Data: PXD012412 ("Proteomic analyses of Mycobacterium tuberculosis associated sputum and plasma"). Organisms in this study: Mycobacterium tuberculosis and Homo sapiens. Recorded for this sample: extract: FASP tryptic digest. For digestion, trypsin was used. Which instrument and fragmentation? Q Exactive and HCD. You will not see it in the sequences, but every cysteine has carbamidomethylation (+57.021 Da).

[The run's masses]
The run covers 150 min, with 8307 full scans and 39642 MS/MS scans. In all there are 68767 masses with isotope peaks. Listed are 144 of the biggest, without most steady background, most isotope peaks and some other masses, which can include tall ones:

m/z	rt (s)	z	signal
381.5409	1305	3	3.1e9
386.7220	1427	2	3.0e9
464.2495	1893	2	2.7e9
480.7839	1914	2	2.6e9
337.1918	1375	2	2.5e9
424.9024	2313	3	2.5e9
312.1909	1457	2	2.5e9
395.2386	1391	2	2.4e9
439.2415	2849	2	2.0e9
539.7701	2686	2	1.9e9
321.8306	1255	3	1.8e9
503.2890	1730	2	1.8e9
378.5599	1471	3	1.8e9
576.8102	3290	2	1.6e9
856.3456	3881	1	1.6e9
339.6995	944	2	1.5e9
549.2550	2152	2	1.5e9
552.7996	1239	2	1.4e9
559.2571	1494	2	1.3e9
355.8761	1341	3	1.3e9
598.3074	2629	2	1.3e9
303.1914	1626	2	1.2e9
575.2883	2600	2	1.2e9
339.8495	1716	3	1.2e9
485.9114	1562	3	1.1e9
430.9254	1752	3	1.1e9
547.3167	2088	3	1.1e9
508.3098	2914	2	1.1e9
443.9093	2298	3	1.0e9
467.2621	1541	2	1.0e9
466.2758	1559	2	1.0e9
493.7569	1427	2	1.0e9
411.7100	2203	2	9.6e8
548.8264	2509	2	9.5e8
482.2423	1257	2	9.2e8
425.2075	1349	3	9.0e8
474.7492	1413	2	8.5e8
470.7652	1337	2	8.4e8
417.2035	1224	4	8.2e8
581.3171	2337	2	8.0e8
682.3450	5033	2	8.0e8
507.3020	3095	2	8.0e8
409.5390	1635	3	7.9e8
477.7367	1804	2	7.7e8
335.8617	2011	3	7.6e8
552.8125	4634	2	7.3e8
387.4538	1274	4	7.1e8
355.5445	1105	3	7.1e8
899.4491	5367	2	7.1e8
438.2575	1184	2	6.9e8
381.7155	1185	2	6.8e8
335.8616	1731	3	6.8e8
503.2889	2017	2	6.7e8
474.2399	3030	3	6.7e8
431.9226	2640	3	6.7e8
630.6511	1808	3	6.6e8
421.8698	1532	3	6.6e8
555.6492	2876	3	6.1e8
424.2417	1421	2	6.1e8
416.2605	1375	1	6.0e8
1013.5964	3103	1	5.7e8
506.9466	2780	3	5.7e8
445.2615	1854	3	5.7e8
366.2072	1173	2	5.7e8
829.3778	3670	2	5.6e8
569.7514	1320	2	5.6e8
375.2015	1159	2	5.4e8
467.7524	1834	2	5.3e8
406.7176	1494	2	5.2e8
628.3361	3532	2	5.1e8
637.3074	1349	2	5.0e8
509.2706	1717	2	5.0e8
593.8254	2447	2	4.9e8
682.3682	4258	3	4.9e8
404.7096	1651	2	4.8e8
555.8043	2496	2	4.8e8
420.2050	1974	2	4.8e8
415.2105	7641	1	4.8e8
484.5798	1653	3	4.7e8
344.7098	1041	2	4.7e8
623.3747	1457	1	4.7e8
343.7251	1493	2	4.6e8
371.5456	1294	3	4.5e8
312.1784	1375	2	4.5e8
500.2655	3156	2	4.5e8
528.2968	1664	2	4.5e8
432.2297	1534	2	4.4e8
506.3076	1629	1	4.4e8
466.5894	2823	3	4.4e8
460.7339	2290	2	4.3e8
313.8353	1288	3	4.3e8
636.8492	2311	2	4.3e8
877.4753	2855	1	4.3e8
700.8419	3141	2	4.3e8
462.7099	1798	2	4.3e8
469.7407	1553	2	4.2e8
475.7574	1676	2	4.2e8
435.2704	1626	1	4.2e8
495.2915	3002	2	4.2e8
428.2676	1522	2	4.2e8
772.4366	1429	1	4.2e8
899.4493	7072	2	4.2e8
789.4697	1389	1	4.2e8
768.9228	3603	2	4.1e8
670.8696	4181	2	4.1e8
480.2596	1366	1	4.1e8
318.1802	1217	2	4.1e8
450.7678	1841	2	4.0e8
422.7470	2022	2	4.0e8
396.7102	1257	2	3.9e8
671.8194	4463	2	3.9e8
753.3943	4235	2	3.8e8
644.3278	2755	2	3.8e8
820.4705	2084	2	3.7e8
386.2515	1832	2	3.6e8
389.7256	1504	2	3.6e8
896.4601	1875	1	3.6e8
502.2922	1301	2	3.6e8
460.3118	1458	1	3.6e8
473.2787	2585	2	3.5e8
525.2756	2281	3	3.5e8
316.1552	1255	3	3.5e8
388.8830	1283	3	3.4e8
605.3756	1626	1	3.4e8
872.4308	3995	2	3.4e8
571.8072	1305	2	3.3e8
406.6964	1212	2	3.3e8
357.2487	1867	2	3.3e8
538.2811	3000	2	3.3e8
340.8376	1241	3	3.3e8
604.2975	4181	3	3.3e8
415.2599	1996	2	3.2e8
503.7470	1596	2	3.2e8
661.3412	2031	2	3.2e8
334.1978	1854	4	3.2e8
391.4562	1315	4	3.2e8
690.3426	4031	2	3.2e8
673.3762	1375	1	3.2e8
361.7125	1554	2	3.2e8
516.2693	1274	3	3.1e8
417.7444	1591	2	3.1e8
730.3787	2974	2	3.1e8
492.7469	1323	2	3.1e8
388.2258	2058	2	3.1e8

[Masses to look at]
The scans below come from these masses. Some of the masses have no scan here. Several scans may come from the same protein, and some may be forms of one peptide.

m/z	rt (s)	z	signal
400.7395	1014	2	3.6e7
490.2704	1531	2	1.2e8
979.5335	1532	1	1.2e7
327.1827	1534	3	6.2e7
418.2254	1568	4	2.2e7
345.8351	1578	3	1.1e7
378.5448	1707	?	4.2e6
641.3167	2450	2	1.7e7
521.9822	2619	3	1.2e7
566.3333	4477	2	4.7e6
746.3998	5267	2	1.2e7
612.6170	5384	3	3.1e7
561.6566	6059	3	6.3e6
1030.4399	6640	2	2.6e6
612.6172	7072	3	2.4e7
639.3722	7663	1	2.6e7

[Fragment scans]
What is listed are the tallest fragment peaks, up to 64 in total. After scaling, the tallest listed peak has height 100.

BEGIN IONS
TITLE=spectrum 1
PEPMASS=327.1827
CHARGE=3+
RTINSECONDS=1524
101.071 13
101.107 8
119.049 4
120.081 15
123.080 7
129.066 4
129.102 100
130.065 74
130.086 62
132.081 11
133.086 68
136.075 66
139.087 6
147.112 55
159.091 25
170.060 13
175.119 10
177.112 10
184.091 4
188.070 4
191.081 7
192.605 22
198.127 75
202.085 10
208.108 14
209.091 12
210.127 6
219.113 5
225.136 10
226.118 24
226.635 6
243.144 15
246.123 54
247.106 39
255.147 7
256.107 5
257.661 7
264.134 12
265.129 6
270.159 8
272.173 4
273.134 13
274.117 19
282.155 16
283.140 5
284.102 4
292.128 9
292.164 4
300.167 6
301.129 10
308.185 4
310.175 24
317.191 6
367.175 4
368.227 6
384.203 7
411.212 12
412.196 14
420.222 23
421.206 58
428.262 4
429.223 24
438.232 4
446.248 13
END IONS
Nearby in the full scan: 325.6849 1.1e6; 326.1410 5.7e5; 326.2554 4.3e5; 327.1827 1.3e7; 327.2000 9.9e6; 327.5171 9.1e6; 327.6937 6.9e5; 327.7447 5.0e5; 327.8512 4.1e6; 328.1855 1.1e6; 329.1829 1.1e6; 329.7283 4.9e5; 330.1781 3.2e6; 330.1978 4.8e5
Explained peaks: 147.11: y1+; 310.18: y2+; 438.23: y3+; 243.14: b2+; 429.22: b3+; 129.10: y1-H2O+; 130.09: y1-NH3+; 292.16: y2-H2O+; 420.22: y3-H2O+; 421.21: y3-NH3+; 225.14: b2-H2O+; 226.12: b2-NH3+; 411.21: b3-H2O+; 412.20: b3-NH3+; 101.11: a1+; 101.07: Imm-Q; 136.08: Imm-Y; 159.09: Imm-W
Matches:
- KNWIQYK (confidence 99%)
From: Fibrinogen gamma chain (FGG, P02679)

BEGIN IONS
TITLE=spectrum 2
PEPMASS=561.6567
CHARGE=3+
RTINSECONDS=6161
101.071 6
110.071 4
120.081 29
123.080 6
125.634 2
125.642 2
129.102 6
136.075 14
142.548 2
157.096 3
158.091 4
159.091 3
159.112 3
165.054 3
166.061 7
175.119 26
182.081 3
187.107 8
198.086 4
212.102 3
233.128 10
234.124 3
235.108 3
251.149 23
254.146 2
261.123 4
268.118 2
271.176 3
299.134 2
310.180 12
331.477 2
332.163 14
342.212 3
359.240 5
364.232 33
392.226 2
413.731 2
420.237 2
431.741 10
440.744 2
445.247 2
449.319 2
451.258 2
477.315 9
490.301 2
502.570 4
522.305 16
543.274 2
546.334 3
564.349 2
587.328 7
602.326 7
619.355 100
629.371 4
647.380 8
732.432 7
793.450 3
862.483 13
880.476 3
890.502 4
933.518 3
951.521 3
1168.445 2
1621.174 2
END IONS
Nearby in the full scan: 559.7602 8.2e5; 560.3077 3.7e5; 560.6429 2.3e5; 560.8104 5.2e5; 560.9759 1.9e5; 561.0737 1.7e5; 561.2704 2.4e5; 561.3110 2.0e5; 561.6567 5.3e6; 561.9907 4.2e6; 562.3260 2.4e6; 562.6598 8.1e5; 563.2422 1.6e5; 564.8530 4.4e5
Explained peaks: 175.12: y1+; 359.24: y3+; 522.31: y4+; 619.36: y5+; 310.18: y5++; 732.43: y6+; 890.50: y8+; 251.15: b2+; 364.23: b3+; 477.32: b4+; 564.35: b5+; 793.45: b7+; 880.48: b8+; 440.74: b8++; 951.52: b9+; 158.09: y1-NH3+; 271.18: y2-NH3+; 342.21: y3-NH3+; 602.33: y5-NH3+; 546.33: b5-H2O+; 647.38: b6-H2O+; 862.48: b8-H2O+; 431.74: b8-H2O++; 933.52: b9-H2O+; 449.32: a4+; 233.13: int(PY-CO); 235.11: int(YA); 261.12: int(PY); 101.07: Imm-Q; 110.07: Imm-H; 136.08: Imm-Y
Matches:
- IHLISTQSAIPYALR (confidence 99%)
From: Fibrinogen gamma chain (FGG, P02679)

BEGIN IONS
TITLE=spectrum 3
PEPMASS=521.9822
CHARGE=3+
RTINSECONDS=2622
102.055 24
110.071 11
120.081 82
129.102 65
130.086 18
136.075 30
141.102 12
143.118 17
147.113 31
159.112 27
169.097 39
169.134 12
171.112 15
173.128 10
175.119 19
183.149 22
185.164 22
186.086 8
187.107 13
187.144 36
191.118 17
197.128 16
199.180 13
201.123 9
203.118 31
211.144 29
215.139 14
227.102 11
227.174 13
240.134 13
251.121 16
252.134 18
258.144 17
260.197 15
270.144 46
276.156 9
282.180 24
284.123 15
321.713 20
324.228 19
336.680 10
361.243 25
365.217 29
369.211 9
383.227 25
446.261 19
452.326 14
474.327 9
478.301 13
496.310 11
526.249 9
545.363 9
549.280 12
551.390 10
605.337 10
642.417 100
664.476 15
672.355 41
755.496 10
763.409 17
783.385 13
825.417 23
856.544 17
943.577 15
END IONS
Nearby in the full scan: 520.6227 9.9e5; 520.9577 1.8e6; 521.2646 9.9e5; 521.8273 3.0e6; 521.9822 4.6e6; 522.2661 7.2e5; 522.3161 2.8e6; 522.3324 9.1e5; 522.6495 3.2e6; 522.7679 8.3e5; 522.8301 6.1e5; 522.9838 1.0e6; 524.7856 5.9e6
Explained peaks: 147.11: y1+; 276.16: y2+; 446.26: y4+; 672.36: y6+; 336.68: y6++; 551.39: b5+; 664.48: b6+; 129.10: y1-H2O+; 130.09: y1-NH3+; 258.14: y2-H2O+; 783.39: y7-H2O+; 324.23: b3-NH3+; 211.14: b4-NH3++; 185.16: a2+; 102.06: Imm-E
Matches:
- VIKPLLVEPEGLEK (confidence 90%)
From: Alpha-2-macroglobulin (A2M, P01023)

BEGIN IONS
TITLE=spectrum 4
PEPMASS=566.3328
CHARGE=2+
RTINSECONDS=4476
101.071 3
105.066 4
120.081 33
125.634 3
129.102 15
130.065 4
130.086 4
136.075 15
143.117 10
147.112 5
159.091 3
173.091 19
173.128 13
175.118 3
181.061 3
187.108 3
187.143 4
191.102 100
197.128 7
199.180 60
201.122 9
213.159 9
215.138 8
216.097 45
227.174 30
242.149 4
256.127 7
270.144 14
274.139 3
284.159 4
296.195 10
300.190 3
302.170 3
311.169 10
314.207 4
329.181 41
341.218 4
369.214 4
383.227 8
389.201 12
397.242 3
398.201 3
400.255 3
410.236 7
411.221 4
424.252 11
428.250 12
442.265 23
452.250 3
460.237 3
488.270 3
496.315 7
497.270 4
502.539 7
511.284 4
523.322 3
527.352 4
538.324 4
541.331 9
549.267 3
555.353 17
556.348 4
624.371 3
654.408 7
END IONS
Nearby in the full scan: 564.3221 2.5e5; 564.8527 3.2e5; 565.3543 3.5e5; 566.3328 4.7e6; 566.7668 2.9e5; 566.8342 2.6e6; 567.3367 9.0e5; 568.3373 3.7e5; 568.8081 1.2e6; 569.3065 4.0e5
Explained peaks: 175.12: y1+; 216.10: b2+; 329.18: b3+; 428.25: b4+; 541.33: b5+; 311.17: b3-H2O+; 410.24: b4-H2O+; 411.22: b4-NH3+; 523.32: b5-H2O+; 101.07: a1+; 400.26: a4+
Matches:
- QSLVLERQR selected as M+3 (confidence 90%)
From: Coiled-coil domain-containing protein 40 (CCDC40, Q4G0X9)

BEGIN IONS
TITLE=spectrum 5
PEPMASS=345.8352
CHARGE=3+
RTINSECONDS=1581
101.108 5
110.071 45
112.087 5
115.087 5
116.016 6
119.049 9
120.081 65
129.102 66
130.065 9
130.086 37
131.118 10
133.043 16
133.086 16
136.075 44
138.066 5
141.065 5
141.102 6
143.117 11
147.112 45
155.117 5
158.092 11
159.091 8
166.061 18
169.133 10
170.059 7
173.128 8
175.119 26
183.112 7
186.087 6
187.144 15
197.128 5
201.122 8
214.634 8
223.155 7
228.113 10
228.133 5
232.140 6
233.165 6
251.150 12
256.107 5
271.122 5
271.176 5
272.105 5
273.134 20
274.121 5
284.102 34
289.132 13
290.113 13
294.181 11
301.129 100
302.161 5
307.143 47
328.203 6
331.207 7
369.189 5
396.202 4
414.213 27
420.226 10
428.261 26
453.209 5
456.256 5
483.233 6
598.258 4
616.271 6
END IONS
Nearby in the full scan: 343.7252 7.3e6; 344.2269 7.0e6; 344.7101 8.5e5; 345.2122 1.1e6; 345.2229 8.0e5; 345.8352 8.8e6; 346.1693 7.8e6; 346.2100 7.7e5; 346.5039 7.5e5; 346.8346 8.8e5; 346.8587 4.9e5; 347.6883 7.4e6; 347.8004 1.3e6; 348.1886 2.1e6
Explained peaks: 147.11: y1+; 307.14: y2+; 420.23: y3+; 301.13: b2+; 414.21: b3+; 616.27: b5+; 129.10: y1-H2O+; 130.09: y1-NH3+; 289.13: y2-H2O+; 290.11: y2-NH3+; 396.20: b3-H2O+; 483.23: b4-H2O+; 598.26: b5-H2O+; 273.13: a2+; 173.13: int(LS-CO); 183.11: int(LS-H2O); 201.12: int(LS); 223.16: int(HL-CO); 251.15: int(HL); 274.12: int(LC); 453.21: int(HLSD); 101.11: Imm-K; 110.07: Imm-H; 133.04: Imm-C(cam); 136.08: Imm-Y
Matches:
- YHLSDLCK (confidence 99%)
From: Immunoglobulin J chain (JCHAIN, P01591)

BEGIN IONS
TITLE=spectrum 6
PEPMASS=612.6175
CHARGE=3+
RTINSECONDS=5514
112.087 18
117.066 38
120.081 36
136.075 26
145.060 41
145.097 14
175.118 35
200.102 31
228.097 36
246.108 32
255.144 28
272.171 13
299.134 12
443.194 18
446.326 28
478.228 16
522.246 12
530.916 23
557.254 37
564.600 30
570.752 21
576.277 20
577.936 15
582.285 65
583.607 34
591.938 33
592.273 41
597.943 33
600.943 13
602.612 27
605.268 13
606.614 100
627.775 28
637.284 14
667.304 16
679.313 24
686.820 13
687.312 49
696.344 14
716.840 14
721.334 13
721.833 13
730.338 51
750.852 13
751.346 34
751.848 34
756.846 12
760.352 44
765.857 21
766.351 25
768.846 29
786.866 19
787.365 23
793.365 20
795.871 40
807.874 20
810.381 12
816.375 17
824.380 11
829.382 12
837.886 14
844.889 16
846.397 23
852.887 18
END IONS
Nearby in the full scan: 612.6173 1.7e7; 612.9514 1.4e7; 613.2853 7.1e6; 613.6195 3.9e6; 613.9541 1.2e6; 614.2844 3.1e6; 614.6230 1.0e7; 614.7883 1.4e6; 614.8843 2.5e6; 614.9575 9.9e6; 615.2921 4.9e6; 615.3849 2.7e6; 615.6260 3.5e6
Explained peaks: none made
Matches: no peptide assigned

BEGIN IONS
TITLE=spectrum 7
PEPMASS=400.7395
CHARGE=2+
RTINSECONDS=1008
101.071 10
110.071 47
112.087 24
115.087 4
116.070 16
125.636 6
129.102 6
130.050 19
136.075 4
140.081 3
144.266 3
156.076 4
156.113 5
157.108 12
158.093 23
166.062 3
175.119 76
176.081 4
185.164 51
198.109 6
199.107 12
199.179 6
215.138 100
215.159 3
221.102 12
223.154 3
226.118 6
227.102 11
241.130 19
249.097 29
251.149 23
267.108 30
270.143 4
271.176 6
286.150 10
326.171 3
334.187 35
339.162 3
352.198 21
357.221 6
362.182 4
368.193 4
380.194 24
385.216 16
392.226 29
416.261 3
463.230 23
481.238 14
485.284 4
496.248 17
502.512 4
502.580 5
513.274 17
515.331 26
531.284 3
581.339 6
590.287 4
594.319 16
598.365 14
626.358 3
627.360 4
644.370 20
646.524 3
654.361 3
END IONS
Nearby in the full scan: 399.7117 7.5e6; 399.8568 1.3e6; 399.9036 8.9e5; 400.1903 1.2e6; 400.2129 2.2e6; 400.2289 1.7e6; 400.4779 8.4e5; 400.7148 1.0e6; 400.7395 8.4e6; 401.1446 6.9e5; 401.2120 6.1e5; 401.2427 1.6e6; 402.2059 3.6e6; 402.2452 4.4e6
Explained peaks: 175.12: y1+; 416.26: y4+; 531.28: y5+; 644.37: y6+; 385.22: b3+; 626.36: b6+; 157.11: y1-H2O+; 158.09: y1-NH3+; 286.15: y3-NH3+; 513.27: y5-H2O+; 368.19: b3-NH3+; 357.22: a3+; 598.37: a6+; 392.23: prec-NH3++; 112.09: Imm-R-NH3
Matches:
- RLDIAGR (confidence 55%)
From: Actin, cytoplasmic 1 (ACTB, P60709) (or a close relative), if the peptide is right

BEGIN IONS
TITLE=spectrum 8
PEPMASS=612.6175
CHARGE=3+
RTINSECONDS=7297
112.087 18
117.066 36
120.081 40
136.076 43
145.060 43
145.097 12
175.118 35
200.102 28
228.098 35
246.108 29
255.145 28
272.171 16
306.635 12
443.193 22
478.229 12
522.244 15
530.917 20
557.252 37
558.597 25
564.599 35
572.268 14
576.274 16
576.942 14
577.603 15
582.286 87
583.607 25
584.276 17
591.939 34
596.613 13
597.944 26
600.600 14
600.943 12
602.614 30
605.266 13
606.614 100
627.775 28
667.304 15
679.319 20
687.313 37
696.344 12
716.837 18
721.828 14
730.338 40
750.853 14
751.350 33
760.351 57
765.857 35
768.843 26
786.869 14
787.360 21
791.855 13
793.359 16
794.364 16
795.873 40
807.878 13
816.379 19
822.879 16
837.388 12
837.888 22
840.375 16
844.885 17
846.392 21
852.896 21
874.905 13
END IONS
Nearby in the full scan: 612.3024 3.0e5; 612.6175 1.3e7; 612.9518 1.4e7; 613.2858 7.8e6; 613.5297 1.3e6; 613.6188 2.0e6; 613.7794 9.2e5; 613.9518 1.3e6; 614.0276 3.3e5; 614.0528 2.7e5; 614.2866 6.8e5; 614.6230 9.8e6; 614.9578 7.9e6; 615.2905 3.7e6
Explained peaks: none made
Matches: unknown

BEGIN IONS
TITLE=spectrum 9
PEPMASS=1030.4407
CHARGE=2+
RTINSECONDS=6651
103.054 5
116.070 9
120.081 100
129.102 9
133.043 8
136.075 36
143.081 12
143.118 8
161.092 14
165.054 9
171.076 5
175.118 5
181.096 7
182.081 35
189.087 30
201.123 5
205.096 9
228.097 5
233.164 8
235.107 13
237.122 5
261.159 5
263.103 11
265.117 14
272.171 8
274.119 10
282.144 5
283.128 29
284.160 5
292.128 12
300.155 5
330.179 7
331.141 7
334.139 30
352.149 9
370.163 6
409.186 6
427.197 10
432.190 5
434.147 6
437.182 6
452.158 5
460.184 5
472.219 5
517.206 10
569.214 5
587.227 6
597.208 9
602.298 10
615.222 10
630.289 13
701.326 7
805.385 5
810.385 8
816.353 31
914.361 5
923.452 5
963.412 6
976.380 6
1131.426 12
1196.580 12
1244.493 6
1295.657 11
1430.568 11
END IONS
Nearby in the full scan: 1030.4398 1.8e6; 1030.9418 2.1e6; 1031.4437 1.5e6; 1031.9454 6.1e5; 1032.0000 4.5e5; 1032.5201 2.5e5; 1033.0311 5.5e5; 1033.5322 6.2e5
Explained peaks: 182.08: y1+; 283.13: y2+; 370.16: y3+; 205.10: b2+; 292.13: b3+; 615.22: b5+; 914.36: b8+; 1131.43: b10+; 1244.49: b11+; 1430.57: b13+; 265.12: y2-H2O+; 352.15: y3-H2O+; 274.12: b3-H2O+; 437.18: b4-H2O+; 597.21: b5-H2O+; 587.23: a5+; 161.09: int(ST-CO); 171.08: int(ST-H2O); 189.09: int(ST); 201.12: int(LS); 233.16: int(FL-CO); 235.11: int(DF-CO); 261.16: int(FL); 263.10: int(DF); 282.14: int(PTT-H2O); 300.16: int(PTT); 331.14: int(CGI); 334.14: int(ADF); 432.19: int(TCGI); 460.18: int(CPTT); 517.21: int(PTTCG); 630.29: int(PTTCGI); 120.08: Imm-F; 133.04: Imm-C(cam); 136.08: Imm-Y
Matches:
- FGSYCPTTCGIADFLSTY (confidence 99%)
From: Fibrinogen gamma chain (FGG, P02679)

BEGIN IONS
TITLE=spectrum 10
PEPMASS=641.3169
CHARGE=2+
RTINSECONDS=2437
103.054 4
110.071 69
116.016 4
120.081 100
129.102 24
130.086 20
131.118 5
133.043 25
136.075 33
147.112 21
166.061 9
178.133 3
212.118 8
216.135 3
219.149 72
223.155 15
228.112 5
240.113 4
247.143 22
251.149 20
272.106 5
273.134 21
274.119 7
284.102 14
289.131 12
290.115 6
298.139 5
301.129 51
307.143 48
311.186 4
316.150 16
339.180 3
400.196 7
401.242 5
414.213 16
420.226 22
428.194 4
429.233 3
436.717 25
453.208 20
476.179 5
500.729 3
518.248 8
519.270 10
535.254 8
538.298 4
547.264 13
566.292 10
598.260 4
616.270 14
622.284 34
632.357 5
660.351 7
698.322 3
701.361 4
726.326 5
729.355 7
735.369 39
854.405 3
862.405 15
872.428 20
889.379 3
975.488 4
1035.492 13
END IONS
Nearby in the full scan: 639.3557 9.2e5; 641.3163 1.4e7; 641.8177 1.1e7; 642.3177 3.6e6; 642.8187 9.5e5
Compared with scan 5, this peptide measures about 246.14 Da heavier. Recurring here: scan 5's y1+, y2+ and y3+. Moved by the same mass: that scan's b2+ to 547.26 (b4+ here), b3+ to 660.35 (b5+ here), b5+ to 862.41 (b7+ here).
Explained peaks: 147.11: y1+; 307.14: y2+; 420.23: y3+; 535.25: y4+; 622.28: y5+; 735.37: y6+; 872.43: y7+; 436.72: y7++; 1035.49: y8+; 518.25: y8++; 247.14: b2+; 547.26: b4+; 660.35: b5+; 862.41: b7+; 975.49: b8+; 129.10: y1-H2O+; 130.09: y1-NH3+; 289.13: y2-H2O+; 290.12: y2-NH3+; 219.15: a2+; 519.27: a4+; 632.36: a5+; 223.16: int(HL-CO); 251.15: int(HL); 273.13: int(YH-CO); 274.12: int(LC); 298.14: int(LSD-H2O); 301.13: int(YH); 316.15: int(LSD); 400.20: int(VYH); 414.21: int(YHL); 429.23: int(LSDL); 453.21: int(HLSD); 476.18: int(SDLC); 110.07: Imm-H; 120.08: Imm-F; 133.04: Imm-C(cam); 136.08: Imm-Y
Matches:
- FVYHLSDLCK (confidence 99%)
From: Immunoglobulin J chain (JCHAIN, P01591)

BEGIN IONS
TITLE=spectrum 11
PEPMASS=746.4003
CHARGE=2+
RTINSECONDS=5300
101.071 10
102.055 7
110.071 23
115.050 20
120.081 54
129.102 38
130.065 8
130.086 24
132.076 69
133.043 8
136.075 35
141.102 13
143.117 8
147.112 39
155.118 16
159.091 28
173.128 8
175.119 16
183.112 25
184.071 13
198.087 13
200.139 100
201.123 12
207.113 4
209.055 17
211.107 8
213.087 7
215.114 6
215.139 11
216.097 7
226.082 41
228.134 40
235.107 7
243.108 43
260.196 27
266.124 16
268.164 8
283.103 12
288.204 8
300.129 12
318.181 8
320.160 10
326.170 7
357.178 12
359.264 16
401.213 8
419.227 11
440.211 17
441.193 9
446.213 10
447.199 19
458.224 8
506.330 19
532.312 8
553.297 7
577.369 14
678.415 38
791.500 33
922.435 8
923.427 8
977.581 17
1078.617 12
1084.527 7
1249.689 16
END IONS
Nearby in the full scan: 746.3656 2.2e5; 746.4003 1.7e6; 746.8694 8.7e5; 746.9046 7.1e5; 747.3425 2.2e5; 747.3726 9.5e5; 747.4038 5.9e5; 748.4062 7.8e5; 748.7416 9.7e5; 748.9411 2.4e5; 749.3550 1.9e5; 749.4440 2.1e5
Explained peaks: 147.11: y1+; 260.20: y2+; 359.26: y3+; 506.33: y4+; 577.37: y5+; 678.42: y6+; 791.50: y7+; 977.58: y8+; 1078.62: y9+; 1249.69: y11+; 243.11: b2+; 300.13: b3+; 129.10: y1-H2O+; 130.09: y1-NH3+; 226.08: b2-NH3+; 283.10: b3-NH3+; 215.11: a2+; 318.18: int(AFV); 320.16: int(TAF); 419.23: int(TAFV); 101.07: Imm-Q; 120.08: Imm-F; 159.09: Imm-W
Matches:
- NQGNTWLTAFVLK (confidence 99%)
From: Alpha-2-macroglobulin (A2M, P01023) (or a close relative)

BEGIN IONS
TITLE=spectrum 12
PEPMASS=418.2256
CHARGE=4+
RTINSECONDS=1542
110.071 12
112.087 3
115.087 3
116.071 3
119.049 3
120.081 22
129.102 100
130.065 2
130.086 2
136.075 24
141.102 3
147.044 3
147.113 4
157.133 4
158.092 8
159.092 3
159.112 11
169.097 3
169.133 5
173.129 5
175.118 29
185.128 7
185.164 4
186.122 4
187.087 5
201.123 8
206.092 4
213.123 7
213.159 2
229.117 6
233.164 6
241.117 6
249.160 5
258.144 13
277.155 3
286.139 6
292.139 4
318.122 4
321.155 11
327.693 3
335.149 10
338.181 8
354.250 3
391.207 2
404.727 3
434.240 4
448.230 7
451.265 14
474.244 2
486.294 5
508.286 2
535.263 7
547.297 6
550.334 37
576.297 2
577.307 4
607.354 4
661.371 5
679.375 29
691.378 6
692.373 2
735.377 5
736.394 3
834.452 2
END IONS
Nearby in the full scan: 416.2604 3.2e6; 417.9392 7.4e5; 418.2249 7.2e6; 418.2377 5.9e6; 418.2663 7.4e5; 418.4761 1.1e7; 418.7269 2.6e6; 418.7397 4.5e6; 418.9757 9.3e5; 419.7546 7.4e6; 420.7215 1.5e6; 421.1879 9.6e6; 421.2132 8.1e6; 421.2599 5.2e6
Explained peaks: 175.12: y1+; 335.15: y2+; 448.23: y3+; 535.26: y4+; 735.38: y6+; 834.45: y7+; 158.09: y1-NH3+; 318.12: y2-NH3+; 292.14: int(PGH); 338.18: int(HVT); 391.21: int(VPGH); 110.07: Imm-H; 112.09: Imm-R-NH3; 136.08: Imm-Y
Matches:
- YGKPVPGHVTVSICR (confidence 90%)
From: Alpha-2-macroglobulin (A2M, P01023)

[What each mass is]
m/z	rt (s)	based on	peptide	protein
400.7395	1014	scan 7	RLDIAGR (uncertain)	ACTB (or a close relative), if the peptide is right
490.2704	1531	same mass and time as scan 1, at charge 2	KNWIQYK	FGG
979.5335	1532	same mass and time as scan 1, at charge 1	KNWIQYK	FGG
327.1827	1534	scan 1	KNWIQYK	FGG
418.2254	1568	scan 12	YGKPVPGHVTVSICR	A2M
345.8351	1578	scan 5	YHLSDLCK	JCHAIN
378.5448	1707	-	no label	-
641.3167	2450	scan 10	FVYHLSDLCK	JCHAIN
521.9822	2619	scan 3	VIKPLLVEPEGLEK	A2M
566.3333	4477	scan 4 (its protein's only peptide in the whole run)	QSLVLERQR selected as M+3	CCDC40 (rests on one peptide)
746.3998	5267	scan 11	NQGNTWLTAFVLK	A2M (or a close relative)
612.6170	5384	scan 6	no label	-
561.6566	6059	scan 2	IHLISTQSAIPYALR	FGG
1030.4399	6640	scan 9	FGSYCPTTCGIADFLSTY	FGG
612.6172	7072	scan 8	no label	-
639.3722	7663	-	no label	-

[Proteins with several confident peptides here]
- Scans 1, 2 and 9: 3 peptides of Fibrinogen gamma chain (FGG, P02679). These scans cover residues 41-58, 232-238 and 259-273 of its 453 residues.
- Scans 3, 11 and 12: 3 peptides of Alpha-2-macroglobulin (A2M, P01023). These scans cover residues 256-270, 899-912 and 1035-1047 of its 1474 residues. 1 of the peptides could also come from a close relative.
- Scans 5 and 10: 2 peptides of Immunoglobulin J chain (JCHAIN, P01591). These scans cover residues 83-92 of its 159 residues.